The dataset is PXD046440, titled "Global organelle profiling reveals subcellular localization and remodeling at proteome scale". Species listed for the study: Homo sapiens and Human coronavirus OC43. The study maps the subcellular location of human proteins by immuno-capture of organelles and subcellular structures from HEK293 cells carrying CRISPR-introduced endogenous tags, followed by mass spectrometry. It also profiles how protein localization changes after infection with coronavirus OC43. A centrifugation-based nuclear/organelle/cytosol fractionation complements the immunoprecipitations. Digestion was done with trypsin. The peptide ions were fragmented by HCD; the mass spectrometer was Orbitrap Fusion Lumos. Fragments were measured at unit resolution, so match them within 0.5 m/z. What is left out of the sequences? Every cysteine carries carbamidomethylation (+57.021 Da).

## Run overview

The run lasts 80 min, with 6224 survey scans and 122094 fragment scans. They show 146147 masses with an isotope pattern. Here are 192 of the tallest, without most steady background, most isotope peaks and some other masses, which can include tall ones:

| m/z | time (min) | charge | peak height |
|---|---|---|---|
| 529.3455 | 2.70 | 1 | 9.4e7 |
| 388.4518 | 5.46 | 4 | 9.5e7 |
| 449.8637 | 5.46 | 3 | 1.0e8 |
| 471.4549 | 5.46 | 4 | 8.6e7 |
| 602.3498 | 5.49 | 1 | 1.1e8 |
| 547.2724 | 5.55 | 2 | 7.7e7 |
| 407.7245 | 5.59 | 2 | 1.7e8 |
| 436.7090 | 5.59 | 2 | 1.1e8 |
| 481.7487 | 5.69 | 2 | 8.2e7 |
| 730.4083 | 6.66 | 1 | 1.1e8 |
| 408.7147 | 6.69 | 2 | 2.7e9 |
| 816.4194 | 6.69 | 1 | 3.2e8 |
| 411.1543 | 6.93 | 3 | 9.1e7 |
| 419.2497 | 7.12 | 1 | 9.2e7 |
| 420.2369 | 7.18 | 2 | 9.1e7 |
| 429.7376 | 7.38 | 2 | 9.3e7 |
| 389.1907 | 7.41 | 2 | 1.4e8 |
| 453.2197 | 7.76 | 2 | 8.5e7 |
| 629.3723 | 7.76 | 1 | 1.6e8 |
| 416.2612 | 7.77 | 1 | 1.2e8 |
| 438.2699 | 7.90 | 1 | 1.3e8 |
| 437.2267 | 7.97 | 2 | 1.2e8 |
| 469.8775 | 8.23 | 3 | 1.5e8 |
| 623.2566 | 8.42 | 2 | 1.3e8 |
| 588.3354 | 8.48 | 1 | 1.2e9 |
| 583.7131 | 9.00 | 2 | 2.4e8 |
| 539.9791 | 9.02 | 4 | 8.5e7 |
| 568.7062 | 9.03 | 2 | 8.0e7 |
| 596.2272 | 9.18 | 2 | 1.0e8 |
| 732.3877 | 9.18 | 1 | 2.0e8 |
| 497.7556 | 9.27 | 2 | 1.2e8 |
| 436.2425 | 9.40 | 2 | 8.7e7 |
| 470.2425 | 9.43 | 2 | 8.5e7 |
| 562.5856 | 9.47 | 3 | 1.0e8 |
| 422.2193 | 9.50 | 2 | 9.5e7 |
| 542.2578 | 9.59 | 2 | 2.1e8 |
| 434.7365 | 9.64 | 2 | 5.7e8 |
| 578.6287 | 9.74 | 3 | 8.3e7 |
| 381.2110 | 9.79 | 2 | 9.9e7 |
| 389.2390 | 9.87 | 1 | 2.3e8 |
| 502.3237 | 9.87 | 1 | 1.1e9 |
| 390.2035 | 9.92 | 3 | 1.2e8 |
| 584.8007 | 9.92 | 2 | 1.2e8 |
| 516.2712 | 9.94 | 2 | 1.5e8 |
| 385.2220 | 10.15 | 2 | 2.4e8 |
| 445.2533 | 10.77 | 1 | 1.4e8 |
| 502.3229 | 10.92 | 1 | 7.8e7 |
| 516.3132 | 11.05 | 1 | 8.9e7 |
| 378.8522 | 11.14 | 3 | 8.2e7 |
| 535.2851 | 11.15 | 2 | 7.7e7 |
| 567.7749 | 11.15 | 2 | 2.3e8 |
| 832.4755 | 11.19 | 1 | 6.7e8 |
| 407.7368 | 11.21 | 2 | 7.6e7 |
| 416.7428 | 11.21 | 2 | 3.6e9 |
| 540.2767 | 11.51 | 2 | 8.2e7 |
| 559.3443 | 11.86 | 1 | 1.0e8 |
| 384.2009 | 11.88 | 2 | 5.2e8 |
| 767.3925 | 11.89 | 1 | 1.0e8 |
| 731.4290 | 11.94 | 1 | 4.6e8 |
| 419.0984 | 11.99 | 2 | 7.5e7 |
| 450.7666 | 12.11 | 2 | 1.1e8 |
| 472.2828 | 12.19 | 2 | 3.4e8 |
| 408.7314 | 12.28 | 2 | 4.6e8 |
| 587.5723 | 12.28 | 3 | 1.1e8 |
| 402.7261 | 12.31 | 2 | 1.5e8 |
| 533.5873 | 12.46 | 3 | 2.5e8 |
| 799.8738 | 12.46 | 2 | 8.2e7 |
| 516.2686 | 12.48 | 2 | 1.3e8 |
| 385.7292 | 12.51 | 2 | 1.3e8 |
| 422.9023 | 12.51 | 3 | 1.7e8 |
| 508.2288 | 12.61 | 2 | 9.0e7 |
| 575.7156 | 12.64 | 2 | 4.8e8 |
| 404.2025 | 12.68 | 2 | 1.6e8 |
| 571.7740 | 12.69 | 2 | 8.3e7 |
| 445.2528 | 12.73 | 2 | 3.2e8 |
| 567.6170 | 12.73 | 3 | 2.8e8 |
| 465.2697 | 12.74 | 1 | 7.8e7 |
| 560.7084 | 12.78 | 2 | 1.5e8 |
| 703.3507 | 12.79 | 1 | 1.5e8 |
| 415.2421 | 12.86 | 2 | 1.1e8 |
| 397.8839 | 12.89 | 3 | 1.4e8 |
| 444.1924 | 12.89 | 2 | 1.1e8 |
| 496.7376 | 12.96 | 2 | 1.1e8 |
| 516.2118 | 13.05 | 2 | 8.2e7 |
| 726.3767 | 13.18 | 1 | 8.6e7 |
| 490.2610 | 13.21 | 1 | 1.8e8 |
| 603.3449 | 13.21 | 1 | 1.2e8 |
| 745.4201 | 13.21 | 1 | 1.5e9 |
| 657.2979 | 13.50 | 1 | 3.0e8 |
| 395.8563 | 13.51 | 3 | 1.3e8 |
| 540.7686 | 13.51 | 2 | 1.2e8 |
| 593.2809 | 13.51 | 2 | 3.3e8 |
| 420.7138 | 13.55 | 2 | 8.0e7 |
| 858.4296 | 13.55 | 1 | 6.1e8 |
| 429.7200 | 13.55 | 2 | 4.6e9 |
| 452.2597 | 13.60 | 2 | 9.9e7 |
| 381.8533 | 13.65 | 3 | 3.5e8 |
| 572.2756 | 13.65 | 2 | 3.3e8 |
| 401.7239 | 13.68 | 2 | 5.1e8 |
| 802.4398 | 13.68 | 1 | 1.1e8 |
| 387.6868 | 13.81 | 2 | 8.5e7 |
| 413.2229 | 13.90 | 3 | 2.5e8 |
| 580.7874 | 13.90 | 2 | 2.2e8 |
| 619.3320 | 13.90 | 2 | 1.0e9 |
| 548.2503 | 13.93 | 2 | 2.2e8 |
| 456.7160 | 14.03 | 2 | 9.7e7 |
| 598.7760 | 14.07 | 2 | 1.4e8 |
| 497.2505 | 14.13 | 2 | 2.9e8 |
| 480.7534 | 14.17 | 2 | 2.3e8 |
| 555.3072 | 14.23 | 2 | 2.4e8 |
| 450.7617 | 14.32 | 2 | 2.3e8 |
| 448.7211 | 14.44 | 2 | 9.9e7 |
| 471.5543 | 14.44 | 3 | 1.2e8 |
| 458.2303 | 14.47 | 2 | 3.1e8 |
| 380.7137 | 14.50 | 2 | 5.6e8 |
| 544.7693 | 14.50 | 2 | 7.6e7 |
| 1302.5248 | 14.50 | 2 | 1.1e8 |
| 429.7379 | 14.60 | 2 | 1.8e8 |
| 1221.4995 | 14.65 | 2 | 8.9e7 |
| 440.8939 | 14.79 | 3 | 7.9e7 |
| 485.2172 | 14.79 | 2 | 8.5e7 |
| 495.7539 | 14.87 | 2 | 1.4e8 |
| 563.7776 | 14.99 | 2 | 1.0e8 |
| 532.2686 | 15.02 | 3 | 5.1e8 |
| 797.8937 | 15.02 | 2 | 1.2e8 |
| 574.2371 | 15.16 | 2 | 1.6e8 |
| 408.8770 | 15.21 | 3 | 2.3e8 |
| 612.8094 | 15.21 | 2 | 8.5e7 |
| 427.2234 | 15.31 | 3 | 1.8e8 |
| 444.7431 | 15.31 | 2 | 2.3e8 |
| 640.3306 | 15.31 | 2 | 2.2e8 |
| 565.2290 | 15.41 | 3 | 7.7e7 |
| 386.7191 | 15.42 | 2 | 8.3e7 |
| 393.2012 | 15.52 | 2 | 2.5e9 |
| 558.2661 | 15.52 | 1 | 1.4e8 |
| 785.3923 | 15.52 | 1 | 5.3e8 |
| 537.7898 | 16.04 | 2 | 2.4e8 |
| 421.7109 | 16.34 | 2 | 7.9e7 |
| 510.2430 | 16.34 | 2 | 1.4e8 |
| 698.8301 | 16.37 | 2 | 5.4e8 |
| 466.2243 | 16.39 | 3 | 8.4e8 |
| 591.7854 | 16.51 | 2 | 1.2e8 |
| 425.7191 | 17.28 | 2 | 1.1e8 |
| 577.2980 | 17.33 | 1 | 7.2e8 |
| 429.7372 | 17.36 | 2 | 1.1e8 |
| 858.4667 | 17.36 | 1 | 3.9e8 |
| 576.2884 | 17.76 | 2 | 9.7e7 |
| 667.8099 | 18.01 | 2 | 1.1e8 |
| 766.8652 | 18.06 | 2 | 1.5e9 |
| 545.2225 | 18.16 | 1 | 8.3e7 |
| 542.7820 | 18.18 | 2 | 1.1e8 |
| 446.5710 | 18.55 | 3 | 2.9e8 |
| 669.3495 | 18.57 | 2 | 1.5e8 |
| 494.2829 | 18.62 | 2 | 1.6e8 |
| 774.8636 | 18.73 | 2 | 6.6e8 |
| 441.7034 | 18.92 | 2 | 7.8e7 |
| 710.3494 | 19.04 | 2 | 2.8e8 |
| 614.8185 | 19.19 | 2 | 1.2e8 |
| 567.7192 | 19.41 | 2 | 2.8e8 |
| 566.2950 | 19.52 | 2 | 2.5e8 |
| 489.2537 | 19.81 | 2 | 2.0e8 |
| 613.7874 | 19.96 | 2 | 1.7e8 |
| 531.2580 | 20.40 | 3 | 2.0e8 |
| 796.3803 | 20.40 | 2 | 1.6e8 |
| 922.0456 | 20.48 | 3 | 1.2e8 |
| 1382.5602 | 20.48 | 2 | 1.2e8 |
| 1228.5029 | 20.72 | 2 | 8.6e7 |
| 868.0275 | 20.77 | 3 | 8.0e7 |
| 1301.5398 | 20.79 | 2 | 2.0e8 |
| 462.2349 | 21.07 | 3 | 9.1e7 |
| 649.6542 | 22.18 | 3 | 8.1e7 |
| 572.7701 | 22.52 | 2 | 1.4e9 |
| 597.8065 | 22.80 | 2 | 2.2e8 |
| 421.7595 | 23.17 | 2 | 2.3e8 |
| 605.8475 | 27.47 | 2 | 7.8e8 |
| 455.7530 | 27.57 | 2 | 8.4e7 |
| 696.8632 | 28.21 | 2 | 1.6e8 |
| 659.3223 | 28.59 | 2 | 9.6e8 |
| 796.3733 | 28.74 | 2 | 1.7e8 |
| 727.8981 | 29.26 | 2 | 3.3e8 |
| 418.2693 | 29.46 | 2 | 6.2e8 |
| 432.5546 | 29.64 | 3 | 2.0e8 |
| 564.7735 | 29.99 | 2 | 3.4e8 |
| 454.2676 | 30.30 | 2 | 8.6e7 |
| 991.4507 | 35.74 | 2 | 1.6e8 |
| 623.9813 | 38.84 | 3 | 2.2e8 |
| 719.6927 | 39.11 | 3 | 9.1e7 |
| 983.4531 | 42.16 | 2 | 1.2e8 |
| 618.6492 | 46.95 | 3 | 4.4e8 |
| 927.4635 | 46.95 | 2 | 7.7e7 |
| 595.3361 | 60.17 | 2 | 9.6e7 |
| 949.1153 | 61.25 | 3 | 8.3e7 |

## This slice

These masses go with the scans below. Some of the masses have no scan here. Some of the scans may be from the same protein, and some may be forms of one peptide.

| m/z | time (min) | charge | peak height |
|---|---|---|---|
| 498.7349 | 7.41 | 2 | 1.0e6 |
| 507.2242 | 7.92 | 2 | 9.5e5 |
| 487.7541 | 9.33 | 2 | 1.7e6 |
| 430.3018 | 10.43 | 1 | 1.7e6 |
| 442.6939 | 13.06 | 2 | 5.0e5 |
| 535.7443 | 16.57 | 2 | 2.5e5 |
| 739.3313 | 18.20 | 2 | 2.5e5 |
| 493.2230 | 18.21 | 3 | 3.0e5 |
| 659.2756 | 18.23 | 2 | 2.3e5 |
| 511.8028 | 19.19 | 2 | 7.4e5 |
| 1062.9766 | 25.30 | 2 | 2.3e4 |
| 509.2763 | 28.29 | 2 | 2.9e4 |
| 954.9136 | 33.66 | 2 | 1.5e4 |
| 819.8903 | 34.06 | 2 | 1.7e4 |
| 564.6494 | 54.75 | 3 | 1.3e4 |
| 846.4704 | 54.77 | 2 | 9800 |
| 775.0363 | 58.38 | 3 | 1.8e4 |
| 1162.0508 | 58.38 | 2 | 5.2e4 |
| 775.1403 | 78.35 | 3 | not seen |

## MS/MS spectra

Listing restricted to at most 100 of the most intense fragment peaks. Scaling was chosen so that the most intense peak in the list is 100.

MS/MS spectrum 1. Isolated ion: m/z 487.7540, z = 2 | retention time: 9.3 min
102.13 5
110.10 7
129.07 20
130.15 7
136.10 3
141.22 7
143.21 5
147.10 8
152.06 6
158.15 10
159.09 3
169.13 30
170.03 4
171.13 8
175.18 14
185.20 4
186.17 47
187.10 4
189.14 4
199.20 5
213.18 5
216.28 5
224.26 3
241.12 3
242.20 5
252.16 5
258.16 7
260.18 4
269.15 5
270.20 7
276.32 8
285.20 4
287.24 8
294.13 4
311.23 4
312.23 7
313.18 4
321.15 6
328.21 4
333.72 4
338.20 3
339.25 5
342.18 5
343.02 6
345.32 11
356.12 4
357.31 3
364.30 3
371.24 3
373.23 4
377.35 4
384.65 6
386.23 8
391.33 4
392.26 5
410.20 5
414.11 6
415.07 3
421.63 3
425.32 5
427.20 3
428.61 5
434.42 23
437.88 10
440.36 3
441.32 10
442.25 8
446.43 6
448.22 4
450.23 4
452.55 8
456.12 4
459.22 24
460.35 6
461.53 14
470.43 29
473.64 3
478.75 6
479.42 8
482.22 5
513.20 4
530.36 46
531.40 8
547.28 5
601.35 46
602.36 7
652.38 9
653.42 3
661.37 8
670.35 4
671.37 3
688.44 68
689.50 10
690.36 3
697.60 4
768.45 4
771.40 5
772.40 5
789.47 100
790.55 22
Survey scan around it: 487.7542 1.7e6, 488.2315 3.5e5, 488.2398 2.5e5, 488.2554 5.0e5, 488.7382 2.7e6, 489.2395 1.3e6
Possible peptides:
* GQTSAANGLR | almost certain, 99%
Source protein: FYVE, RhoGEF and PH domain-containing protein 6 (FGD6, Q6ZV73)
Matched peaks: a(2) or y(1)-NH3 at 158.15, b(2)-NH3 at 169.13, y(1) at 175.18, b(2) at 186.17, b(3)-H2O at 269.15, b(3) at 287.24, y(3)-NH3 at 328.21, y(3) at 345.32, b(5)-H2O at 427.20, y(4)-H2O at 441.32, y(4) at 459.22, y(4) iso1 at 460.35, y(5) at 530.36, y(5) iso1 at 531.40, y(6) at 601.35, y(7) at 688.44, y(7) iso1 at 689.50, y(8) at 789.47, y(8) iso1 at 790.55

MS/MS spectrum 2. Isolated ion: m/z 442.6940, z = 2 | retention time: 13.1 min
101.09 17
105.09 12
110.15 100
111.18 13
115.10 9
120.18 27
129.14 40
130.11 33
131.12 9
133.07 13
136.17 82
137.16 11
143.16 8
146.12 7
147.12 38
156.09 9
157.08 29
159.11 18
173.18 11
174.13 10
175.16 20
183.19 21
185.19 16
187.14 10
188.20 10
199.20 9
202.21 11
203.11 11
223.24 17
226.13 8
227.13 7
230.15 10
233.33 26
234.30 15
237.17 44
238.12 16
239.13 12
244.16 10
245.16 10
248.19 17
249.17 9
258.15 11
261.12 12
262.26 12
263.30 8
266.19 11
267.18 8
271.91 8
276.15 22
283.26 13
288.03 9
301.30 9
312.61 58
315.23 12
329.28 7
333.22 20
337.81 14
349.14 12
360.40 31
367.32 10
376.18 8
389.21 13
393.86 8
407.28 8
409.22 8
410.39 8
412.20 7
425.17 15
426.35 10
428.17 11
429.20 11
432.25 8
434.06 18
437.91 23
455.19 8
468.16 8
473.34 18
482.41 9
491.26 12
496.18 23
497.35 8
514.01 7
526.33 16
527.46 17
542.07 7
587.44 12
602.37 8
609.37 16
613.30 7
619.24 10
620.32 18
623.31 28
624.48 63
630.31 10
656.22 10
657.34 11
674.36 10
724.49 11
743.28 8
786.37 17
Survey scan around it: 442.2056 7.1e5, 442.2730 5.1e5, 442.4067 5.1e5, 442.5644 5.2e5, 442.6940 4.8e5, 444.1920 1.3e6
Possible peptides:
* CDLYGEK | almost certain, 98%
Source protein: FYVE, RhoGEF and PH domain-containing protein 6 (FGD6, Q6ZV73)
Matched peaks: y(1)-H2O at 129.14, a(1) at 133.07, immonium Y at 136.17, y(1) at 147.12, y(2)-H2O or b(2)-H2O at 258.15, y(2) or b(2) at 276.15, y(3) at 333.22, b(3) at 389.21, y(4) at 496.18, y(4) iso1 at 497.35, y(5) at 609.37, y(6) at 724.49

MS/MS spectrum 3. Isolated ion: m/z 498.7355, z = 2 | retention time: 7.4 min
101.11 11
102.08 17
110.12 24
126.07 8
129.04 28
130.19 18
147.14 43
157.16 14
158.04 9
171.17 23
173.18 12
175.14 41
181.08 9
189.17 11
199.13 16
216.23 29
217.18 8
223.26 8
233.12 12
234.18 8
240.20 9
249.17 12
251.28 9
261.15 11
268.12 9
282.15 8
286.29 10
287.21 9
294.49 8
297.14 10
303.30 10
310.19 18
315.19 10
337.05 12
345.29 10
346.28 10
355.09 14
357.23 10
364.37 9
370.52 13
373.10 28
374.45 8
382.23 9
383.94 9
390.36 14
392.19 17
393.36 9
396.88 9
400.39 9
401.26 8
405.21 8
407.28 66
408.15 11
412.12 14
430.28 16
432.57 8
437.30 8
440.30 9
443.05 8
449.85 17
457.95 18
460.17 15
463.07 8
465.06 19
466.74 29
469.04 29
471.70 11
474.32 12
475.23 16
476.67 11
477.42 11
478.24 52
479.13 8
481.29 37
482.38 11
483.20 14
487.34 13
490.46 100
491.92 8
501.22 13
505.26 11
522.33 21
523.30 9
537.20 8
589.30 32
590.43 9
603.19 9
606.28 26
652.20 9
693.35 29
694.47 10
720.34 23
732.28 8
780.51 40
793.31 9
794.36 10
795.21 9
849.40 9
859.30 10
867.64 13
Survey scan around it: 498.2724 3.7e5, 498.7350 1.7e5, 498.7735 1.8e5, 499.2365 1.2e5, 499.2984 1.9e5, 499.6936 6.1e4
Possible peptides:
* ESSSQAPYK | almost certain, 99%
Source protein: FYVE, RhoGEF and PH domain-containing protein 6 (FGD6, Q6ZV73)
Matched peaks: a(1) at 102.08, y(1) at 147.14, a(2) at 189.17, b(2)-H2O at 199.13, y(2) at 310.19, b(4)-H2O at 373.10, y(3) at 407.28, y(3) iso1 at 408.15, y(4) at 478.24, y(4) iso1 at 479.13, b(5)-H2O at 501.22, y(5)-NH3 at 589.30, y(5)-NH3 iso1 at 590.43, y(5) at 606.28, y(6) at 693.35, y(6) iso1 at 694.47, y(7) at 780.51, y(8)-H2O at 849.40

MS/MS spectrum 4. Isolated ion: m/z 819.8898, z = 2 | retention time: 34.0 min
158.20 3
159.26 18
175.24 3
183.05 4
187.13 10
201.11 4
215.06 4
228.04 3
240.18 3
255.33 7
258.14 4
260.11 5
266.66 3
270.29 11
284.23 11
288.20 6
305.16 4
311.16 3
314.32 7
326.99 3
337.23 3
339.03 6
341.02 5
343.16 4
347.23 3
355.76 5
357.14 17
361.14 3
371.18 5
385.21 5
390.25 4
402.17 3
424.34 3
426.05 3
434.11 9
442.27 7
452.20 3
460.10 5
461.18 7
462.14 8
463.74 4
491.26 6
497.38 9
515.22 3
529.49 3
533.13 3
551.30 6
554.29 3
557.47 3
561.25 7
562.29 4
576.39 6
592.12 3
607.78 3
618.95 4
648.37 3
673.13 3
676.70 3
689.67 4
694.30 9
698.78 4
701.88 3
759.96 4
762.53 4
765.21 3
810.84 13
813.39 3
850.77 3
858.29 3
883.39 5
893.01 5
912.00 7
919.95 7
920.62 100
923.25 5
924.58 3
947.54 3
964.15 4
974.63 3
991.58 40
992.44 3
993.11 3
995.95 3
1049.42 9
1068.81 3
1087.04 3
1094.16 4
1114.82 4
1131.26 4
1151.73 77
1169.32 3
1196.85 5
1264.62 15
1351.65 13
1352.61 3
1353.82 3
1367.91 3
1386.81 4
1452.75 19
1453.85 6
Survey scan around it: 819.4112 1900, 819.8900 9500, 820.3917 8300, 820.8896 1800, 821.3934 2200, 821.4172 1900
Possible peptides:
* SVTSLCAPEYENIR | almost certain, 99%
Source protein: FYVE, RhoGEF and PH domain-containing protein 6 (FGD6, Q6ZV73)
Matched peaks: y(1)-NH3 at 158.20, a(2) at 159.26, y(1) at 175.24, b(2) at 187.13, a(3) at 260.11, y(2)-H2O or b(3)-H2O at 270.29, a(4) at 347.23, b(4)-H2O at 357.14, y(3)-NH3 at 385.21, b(6) at 648.37, y(5) at 694.30, parent-H2O 2+ at 810.84, y(7) at 920.62, y(8) at 991.58, y(8) iso1 at 992.44, y(9) at 1151.73, y(10) at 1264.62, y(11) or b(12) at 1351.65, y(12) at 1452.75, y(12) iso1 at 1453.85

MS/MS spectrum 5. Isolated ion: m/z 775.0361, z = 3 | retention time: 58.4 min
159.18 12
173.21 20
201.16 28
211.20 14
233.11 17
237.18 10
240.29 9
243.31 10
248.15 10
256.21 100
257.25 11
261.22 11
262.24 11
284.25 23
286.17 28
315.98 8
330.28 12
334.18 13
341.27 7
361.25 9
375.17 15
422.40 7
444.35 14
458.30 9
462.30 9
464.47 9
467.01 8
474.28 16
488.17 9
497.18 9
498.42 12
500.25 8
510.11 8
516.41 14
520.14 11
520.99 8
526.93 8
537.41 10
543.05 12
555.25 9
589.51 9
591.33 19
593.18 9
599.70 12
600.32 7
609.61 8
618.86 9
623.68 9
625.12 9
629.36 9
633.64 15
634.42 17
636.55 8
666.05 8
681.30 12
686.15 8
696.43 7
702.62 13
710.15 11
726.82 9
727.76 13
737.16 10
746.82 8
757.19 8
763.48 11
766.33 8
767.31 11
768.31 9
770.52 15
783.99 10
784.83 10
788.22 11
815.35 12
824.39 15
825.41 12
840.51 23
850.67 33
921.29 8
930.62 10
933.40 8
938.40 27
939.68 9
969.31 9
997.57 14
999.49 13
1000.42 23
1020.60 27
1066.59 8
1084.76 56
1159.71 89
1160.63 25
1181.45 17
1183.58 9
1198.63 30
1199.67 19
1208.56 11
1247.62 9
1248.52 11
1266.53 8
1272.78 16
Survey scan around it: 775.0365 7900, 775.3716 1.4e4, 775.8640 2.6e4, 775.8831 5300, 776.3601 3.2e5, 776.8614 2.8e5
Possible peptides:
* SLEWIGYIYPYNGGTGYNQK | almost certain, 99%
Matched peaks: immonium W at 159.18, a(2) at 173.21, b(2) at 201.16, b(3) at 330.28, b(4) at 516.41, y(11) 2+ at 599.70, y(5) at 609.61, b(5) at 629.36, y(12) 2+ at 681.30, b(6) at 686.15, y(7) at 767.31, y(8) at 824.39, y(9) at 938.40, y(17) 2+ at 997.57, y(11) at 1198.63, y(11) iso1 at 1199.67

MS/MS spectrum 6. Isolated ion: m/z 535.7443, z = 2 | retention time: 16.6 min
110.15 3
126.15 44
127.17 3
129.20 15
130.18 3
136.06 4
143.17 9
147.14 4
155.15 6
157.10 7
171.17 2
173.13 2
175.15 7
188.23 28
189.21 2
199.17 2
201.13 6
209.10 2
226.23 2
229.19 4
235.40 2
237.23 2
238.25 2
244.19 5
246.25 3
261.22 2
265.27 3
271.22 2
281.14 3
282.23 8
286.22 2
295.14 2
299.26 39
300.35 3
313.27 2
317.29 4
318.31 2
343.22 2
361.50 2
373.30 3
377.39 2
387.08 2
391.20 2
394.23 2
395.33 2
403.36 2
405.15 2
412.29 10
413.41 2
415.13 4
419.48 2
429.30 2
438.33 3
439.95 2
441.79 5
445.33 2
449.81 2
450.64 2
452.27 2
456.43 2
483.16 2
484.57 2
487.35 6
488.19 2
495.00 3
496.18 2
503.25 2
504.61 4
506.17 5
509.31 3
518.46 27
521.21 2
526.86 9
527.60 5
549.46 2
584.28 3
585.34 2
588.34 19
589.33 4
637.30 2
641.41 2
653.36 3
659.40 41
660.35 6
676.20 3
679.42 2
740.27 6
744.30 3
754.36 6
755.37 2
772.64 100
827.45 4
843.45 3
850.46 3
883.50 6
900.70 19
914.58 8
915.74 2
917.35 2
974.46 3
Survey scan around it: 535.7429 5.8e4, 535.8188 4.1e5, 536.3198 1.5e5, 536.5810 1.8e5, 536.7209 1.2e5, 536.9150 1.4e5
Possible peptides:
* GVSSSFDM(ox)PK | highly likely, 90%
Source protein: FYVE, RhoGEF and PH domain-containing protein 6 (FGD6, Q6ZV73)
Matched peaks: a(2) or y(1)-H2O at 129.20, y(1) at 147.14, b(2) at 157.10, y(4) at 506.17, parent-H2O 2+ at 526.86, y(5) at 653.36, y(6) at 740.27

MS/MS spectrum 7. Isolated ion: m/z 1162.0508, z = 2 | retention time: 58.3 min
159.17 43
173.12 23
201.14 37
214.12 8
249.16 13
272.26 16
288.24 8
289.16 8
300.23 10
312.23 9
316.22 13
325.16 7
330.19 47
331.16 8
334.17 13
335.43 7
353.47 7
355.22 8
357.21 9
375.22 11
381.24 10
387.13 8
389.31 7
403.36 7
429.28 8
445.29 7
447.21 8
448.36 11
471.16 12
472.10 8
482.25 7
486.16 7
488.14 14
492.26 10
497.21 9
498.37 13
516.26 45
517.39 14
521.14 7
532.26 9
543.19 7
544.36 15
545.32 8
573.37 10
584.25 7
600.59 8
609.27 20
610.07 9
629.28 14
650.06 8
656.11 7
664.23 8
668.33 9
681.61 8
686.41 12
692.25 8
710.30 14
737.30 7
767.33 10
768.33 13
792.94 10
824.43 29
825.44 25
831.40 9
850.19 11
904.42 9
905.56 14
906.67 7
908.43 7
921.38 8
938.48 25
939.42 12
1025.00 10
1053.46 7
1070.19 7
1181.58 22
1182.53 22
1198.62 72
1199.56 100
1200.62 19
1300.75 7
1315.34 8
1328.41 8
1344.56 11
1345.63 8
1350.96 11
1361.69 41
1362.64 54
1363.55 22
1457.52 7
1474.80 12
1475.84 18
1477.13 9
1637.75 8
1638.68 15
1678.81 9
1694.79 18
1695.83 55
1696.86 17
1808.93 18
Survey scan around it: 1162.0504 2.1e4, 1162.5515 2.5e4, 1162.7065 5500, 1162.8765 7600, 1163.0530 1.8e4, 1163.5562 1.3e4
The same neutral mass as scan 5, in a different charge state and at about the same time. The peaks in common include scan 5's b(5), b(6), y(5), y(7), y(8), y(9), y(11) and y(12) 2+.
Possible peptides:
* SLEWIGYIYPYNGGTGYNQK | almost certain, 99%
Matched peaks: immonium W at 159.17, a(2) at 173.12, b(2) at 201.14, b(3)-H2O at 312.23, b(3) at 330.19, y(3) at 389.31, b(4) at 516.26, b(4) iso1 at 517.39, y(5) at 609.27, y(5) iso1 at 610.07, b(5) at 629.28, b(6)-H2O at 668.33, y(12) 2+ at 681.61, b(6) at 686.41, y(6) at 710.30, y(7) at 767.33, y(8) at 824.43, b(7)-H2O at 831.40, y(16) 2+ at 904.42, y(9)-NH3 at 921.38, y(9) at 938.48, y(9) iso1 at 939.42, y(11)-NH3 at 1181.58, y(11) at 1198.62, y(12)-NH3 at 1344.56, y(12)-NH3 iso1 at 1345.63, y(12) at 1361.69, y(13) at 1474.80, y(14) at 1637.75, y(15) at 1694.79

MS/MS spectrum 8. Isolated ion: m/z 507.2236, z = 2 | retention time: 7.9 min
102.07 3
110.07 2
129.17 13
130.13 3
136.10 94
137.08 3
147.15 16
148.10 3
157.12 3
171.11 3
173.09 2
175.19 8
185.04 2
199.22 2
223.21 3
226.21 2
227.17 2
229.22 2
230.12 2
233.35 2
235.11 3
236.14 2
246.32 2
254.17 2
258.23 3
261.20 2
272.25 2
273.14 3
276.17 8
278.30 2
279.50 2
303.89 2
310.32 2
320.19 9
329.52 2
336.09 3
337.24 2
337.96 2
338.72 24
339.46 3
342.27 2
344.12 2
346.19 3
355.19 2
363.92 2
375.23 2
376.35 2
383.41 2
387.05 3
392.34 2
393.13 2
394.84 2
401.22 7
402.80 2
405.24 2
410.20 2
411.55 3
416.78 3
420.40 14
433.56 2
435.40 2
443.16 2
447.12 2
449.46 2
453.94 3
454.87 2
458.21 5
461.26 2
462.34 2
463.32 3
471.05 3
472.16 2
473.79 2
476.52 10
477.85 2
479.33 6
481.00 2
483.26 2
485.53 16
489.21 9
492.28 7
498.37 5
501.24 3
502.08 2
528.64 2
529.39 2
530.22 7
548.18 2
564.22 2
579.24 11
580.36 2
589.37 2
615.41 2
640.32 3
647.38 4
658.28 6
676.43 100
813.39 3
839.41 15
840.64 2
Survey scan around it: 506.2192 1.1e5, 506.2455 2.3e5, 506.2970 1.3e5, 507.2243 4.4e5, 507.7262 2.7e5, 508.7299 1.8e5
Possible peptides:
* SSYPSSEEK | almost certain, 99%
Source protein: FYVE, RhoGEF and PH domain-containing protein 6 (FGD6, Q6ZV73)
Matched peaks: y(1)-H2O at 129.17, immonium Y at 136.10, y(1) or a(2) at 147.15, b(2)-H2O at 157.12, b(2) at 175.19, y(2)-H2O at 258.23, y(2) at 276.17, b(3)-H2O at 320.19, y(6) 2+ at 338.72, y(7) 2+ at 420.40, y(4) at 492.28, y(5) at 579.24, y(5) iso1 at 580.36, y(6) at 676.43, y(7) at 839.41

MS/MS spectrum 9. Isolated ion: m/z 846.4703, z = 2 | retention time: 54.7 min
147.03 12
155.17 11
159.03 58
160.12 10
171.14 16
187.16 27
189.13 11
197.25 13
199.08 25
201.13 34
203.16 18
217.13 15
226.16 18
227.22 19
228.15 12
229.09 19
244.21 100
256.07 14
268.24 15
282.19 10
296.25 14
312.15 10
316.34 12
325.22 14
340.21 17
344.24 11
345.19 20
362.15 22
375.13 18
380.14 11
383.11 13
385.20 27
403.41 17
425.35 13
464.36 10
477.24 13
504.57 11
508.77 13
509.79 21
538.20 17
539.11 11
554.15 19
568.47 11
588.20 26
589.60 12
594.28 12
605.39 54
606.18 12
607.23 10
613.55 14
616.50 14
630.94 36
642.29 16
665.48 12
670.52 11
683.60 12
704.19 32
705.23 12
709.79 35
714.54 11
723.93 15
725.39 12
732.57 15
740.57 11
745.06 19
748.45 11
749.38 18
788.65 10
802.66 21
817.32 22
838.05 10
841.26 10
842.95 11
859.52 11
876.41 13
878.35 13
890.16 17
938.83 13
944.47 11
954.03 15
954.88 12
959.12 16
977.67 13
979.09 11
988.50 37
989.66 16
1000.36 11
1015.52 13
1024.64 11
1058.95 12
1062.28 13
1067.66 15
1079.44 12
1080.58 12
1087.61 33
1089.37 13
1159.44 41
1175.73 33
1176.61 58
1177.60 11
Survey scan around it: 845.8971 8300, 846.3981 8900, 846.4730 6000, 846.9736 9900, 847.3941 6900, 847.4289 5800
Possible peptides:
* DLGPLEIHLVPYTPK | almost certain, 99%
Source protein: FYVE, RhoGEF and PH domain-containing protein 6 (FGD6, Q6ZV73)
Matched peaks: y(1) at 147.03, a(2) at 201.13, y(2)-H2O at 226.16, b(2) at 229.09, y(2) at 244.21, y(3) at 345.19, b(4) at 383.11, y(5) at 605.39, y(12) 2+ or y(6) at 704.19, y(13) 2+ at 732.57, b(9) at 988.50, b(9) iso1 at 989.66, y(9) at 1067.66, b(10) at 1087.61

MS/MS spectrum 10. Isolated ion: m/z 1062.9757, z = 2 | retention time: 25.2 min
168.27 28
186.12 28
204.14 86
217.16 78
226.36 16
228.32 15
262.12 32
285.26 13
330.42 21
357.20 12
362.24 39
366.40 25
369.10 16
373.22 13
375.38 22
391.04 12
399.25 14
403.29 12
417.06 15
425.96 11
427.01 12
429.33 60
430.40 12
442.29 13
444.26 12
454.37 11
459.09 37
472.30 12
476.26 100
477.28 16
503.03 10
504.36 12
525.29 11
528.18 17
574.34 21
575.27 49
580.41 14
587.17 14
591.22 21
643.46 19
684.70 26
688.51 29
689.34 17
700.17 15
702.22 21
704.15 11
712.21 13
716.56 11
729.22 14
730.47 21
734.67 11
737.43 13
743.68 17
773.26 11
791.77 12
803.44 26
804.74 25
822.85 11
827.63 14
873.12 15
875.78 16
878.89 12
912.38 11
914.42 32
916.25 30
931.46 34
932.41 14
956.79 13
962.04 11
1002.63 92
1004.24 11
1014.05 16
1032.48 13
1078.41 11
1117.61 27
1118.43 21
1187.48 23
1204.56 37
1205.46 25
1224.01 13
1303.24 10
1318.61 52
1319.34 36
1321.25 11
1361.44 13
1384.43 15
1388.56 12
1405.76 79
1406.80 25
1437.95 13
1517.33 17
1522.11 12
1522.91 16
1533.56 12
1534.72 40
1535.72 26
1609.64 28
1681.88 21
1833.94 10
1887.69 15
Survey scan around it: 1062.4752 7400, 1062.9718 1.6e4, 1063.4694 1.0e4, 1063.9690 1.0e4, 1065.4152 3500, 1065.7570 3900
Possible peptides:
* SELNM(ox)ESNSDAQDLVNSQK | highly likely, 90%
Source protein: FYVE, RhoGEF and PH domain-containing protein 6 (FGD6, Q6ZV73)
Matched peaks: b(2) at 217.16, y(3) at 362.24, b(4) at 444.26, y(4) at 476.26, y(4) iso1 at 477.28, y(5) at 575.27, b(5) at 591.22, y(6) at 688.51, b(6)-H2O at 702.22, y(7) at 803.44, y(8) at 931.46, y(8) iso1 at 932.41, y(9) at 1002.63, y(10) at 1117.61, y(10) iso1 at 1118.43, y(11) at 1204.56, y(11) iso1 at 1205.46, y(12) at 1318.61, y(13) at 1405.76, y(13) iso1 at 1406.80, b(14)-NH3 at 1533.56, y(14) at 1534.72, y(14) iso1 at 1535.72, y(15) at 1681.88

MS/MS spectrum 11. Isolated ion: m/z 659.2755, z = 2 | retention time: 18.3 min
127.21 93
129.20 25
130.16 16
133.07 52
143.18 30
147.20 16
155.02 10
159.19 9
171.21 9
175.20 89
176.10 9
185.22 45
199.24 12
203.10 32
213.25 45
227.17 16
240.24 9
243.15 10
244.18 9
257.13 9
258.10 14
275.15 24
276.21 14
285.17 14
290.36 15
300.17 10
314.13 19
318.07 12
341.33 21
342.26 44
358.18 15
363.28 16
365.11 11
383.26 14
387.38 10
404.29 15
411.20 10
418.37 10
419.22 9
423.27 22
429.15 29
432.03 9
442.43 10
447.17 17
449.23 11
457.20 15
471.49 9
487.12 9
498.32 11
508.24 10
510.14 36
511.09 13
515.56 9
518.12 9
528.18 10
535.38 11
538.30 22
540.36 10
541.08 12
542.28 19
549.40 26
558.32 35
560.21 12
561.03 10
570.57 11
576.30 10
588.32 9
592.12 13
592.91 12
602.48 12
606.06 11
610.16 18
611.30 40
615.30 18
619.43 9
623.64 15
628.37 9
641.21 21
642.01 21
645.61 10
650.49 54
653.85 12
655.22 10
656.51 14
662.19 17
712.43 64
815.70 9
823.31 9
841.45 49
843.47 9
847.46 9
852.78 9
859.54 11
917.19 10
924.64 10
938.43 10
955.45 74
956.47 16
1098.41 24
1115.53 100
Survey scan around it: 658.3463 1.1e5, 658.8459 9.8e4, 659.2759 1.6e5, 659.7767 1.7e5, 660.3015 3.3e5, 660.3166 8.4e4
Possible peptides:
* AMCNETTSFEK | almost certain, 99%
Source protein: FYVE, RhoGEF and PH domain-containing protein 6 (FGD6, Q6ZV73)
Matched peaks: y(1) at 147.20, a(2) at 175.20, b(2) at 203.10, y(2) at 276.21, b(3) at 363.28, y(3) at 423.27, a(4) at 449.23, y(4) at 510.14, y(4) iso1 at 511.09, y(9) 2+ at 558.32, y(5) at 611.30, parent-H2O 2+ at 650.49, y(6) at 712.43, y(7) at 841.45, y(8)-NH3 at 938.43, y(8) at 955.45, y(8) iso1 at 956.47, y(9) at 1115.53

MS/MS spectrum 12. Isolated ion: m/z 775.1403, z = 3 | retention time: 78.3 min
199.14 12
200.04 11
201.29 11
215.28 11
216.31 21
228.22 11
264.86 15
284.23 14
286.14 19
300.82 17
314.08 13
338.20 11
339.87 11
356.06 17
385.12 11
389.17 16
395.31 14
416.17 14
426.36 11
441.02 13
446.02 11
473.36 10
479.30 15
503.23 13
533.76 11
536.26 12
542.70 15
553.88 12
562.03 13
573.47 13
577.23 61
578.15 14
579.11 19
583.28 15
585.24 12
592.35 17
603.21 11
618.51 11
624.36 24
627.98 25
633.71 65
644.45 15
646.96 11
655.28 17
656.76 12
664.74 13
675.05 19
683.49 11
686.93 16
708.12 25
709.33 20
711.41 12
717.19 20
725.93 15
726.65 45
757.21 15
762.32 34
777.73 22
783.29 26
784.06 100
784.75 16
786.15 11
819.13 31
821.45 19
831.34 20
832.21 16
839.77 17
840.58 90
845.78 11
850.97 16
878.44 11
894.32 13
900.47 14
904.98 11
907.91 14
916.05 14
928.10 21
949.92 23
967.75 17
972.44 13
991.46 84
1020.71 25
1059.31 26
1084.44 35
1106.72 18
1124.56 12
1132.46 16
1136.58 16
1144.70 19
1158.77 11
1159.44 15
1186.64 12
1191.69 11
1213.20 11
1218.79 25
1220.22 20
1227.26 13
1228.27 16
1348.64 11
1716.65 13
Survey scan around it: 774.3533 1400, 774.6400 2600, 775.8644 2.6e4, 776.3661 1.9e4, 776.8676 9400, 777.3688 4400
Possible peptides: no peptide assigned

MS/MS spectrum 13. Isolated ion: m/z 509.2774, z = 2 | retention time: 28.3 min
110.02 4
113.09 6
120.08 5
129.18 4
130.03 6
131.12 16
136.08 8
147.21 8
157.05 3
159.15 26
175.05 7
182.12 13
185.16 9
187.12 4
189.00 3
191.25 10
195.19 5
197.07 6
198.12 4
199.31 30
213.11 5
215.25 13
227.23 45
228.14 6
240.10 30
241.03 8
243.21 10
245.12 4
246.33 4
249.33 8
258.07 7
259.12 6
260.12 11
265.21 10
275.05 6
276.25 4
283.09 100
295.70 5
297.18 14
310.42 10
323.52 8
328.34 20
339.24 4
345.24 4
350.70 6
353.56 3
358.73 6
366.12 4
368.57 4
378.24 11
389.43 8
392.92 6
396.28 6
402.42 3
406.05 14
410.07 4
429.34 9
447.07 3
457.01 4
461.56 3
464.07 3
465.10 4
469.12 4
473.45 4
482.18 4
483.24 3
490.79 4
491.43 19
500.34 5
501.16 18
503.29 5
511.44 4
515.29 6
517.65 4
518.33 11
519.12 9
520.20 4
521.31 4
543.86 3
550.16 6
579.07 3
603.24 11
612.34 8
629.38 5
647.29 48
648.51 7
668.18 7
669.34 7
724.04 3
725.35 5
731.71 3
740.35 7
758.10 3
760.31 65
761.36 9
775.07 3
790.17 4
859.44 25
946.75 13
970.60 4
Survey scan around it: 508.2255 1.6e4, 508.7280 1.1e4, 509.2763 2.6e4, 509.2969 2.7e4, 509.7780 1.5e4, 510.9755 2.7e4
Possible peptides:
* ASVLEEELK | almost certain, 99%
Source protein: FYVE, RhoGEF and PH domain-containing protein 6 (FGD6, Q6ZV73)
Matched peaks: y(1)-NH3 at 130.03, a(2) at 131.12, y(1) at 147.21, b(2) at 159.15, b(3)-H2O at 240.10, y(2)-NH3 at 243.21, b(3) at 258.07, y(2) at 260.12, y(3) at 389.43, b(5)-H2O at 482.18, y(4) at 518.33, y(5) at 647.29, b(7)-H2O at 740.35, y(6) at 760.31, y(6) iso1 at 761.36, y(7) at 859.44

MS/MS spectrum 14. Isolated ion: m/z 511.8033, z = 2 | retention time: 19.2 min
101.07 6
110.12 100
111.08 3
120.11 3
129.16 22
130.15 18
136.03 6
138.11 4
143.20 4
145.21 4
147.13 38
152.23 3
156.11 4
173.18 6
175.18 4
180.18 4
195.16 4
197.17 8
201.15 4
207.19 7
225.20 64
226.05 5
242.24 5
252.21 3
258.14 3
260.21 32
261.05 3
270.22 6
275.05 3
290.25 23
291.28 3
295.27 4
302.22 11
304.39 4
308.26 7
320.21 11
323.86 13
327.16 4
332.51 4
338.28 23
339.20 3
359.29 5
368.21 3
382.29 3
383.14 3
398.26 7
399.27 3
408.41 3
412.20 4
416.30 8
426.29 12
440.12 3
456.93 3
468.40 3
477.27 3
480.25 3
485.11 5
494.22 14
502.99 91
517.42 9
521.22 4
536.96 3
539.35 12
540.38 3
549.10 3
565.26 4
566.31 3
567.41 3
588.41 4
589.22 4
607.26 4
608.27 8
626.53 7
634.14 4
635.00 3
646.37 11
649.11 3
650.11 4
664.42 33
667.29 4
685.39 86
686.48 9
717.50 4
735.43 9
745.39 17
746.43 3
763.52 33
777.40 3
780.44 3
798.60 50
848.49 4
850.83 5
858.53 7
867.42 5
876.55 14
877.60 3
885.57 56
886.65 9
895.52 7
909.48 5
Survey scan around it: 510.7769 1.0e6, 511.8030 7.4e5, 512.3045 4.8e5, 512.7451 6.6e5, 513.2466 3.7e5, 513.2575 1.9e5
Possible peptides:
* HSLPATGVLK | almost certain, 99%
Source protein: FYVE, RhoGEF and PH domain-containing protein 6 (FGD6, Q6ZV73)
Matched peaks: y(1)-H2O at 129.16, y(1) at 147.13, a(2) at 197.17, b(2)-H2O at 207.19, b(2) at 225.20, y(2)-H2O at 242.24, y(2) at 260.21, b(3)-H2O at 320.21, b(3) at 338.28, y(3) at 359.29, y(4) at 416.30, parent-H2O 2+ at 502.99, y(5) at 517.42, y(6) at 588.41, b(7)-H2O at 646.37, b(7) at 664.42, y(7) at 685.39, y(7) iso1 at 686.48, b(8)-H2O at 745.39, b(8)-H2O iso1 at 746.43, b(8) at 763.52, y(8) at 798.60, b(9)-H2O at 858.53, b(9) at 876.55, b(9) iso1 at 877.60, y(9) at 885.57, y(9) iso1 at 886.65

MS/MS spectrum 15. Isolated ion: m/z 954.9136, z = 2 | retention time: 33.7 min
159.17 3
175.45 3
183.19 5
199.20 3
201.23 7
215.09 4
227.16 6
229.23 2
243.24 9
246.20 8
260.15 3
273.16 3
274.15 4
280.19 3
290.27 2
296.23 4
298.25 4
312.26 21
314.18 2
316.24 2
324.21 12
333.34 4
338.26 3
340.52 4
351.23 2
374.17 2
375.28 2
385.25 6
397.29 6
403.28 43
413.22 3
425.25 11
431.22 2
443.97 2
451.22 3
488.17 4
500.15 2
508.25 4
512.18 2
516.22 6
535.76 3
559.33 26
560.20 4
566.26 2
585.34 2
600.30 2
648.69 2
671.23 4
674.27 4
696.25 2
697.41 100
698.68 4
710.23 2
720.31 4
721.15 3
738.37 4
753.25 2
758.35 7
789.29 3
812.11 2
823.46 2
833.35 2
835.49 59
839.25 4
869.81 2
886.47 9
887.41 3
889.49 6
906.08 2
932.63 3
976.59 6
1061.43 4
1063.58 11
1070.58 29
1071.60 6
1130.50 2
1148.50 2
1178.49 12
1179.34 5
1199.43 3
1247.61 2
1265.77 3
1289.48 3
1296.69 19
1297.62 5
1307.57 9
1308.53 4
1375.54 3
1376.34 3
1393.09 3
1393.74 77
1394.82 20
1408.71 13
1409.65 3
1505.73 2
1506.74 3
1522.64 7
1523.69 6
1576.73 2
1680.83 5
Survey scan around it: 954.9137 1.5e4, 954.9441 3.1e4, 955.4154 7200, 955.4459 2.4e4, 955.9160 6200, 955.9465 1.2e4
Possible peptides:
* EVSANTEDSSMSGYLYR | highly likely, 90%
Source protein: FYVE, RhoGEF and PH domain-containing protein 6 (FGD6, Q6ZV73)
Matched peaks: a(2) at 201.23, b(2) at 229.23, b(3)-H2O at 298.25, b(3) at 316.24, y(2) at 338.26, y(3) at 451.22, b(6)-NH3 at 585.34, y(5) at 671.23, y(6) at 758.35, y(7) at 889.49, y(8) at 976.59, y(9) at 1063.58, y(10) at 1178.49, y(10) iso1 at 1179.34, y(11)-H2O at 1289.48, y(11) at 1307.57, y(11) iso1 at 1308.53, y(12) at 1408.71, y(12) iso1 at 1409.65, y(13)-NH3 at 1505.73, y(13) at 1522.64, y(13) iso1 at 1523.69, y(14)-NH3 at 1576.73, y(15) at 1680.83

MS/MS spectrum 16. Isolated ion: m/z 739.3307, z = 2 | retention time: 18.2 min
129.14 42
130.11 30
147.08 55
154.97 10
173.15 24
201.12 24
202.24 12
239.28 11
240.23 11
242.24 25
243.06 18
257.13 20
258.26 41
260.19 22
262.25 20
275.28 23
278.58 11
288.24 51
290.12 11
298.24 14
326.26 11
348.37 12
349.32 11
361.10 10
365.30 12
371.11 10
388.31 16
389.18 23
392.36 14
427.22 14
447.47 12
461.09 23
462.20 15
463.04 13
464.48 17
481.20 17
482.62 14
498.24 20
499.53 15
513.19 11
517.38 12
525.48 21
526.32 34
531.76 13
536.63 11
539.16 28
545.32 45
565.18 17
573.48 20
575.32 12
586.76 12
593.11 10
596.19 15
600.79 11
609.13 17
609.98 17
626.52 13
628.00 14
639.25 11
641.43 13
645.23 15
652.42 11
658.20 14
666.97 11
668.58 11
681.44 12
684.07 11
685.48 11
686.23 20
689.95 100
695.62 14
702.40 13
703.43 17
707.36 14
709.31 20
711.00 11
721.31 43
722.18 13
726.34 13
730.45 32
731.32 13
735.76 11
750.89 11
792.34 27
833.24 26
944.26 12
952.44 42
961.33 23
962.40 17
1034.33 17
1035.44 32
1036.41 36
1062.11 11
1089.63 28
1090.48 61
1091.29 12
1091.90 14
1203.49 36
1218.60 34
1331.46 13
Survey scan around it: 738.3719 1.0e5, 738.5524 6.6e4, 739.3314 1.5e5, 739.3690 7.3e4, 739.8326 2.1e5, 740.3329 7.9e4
Possible peptides:
* VCEHCFQELQK | almost certain, 99%
Source protein: FYVE, RhoGEF and PH domain-containing protein 6 (FGD6, Q6ZV73)
Matched peaks: y(1)-H2O at 129.14, y(1) at 147.08, b(2)-H2O at 242.24, y(2)-H2O at 257.13, b(2) at 260.19, y(2) at 275.28, a(3) at 361.10, b(3)-H2O at 371.11, y(3) at 388.31, b(3) at 389.18, a(4) at 498.24, y(4) at 517.38, b(4) at 526.32, y(8) 2+ at 545.32, y(9) 2+ at 609.98, y(5) at 645.23, b(5) at 686.23, y(10) 2+ at 689.95, parent-H2O 2+ at 730.45, y(6) at 792.34, b(6) at 833.24, b(7)-NH3 at 944.26, y(7) at 952.44, b(7) at 961.33, b(7) iso1 at 962.40, y(8) at 1089.63, b(8) at 1090.48, b(8) iso1 at 1091.29, b(9) at 1203.49, y(9) at 1218.60, b(10) at 1331.46

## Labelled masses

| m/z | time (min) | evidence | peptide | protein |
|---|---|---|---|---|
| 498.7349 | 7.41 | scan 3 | ESSSQAPYK | FGD6 |
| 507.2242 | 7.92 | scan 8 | SSYPSSEEK | FGD6 |
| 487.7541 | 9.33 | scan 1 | GQTSAANGLR | FGD6 |
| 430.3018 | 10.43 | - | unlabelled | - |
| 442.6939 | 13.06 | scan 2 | CDLYGEK | FGD6 |
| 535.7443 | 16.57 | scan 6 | GVSSSFDM(ox)PK | FGD6 |
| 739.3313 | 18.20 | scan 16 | VCEHCFQELQK | FGD6 |
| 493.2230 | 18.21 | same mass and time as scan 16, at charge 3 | VCEHCFQELQK | FGD6 |
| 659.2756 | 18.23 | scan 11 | AMCNETTSFEK | FGD6 |
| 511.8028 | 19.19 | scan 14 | HSLPATGVLK | FGD6 |
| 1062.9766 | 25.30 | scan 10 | SELNM(ox)ESNSDAQDLVNSQK | FGD6 |
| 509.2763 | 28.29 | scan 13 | ASVLEEELK | FGD6 |
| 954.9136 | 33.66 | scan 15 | EVSANTEDSSMSGYLYR | FGD6 |
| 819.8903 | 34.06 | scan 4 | SVTSLCAPEYENIR | FGD6 |
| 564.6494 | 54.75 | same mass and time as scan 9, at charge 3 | DLGPLEIHLVPYTPK | FGD6 |
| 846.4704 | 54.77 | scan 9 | DLGPLEIHLVPYTPK | FGD6 |
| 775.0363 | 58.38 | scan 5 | SLEWIGYIYPYNGGTGYNQK | - |
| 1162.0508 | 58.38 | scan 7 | SLEWIGYIYPYNGGTGYNQK | - |
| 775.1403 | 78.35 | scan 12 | unlabelled | - |

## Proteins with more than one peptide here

- Scans 1, 2, 3, 4, 6, 8, 9, 10, 11, 13, 14, 15 and 16: 13 peptides of FYVE, RhoGEF and PH domain-containing protein 6 (FGD6, Q6ZV73). These scans cover residues 159-165, 176-184, 297-311, 384-413, 502-511, 522-530, 550-559, 709-718, 730-752, 1272-1282 and 1326-1342 of its 1430 residues.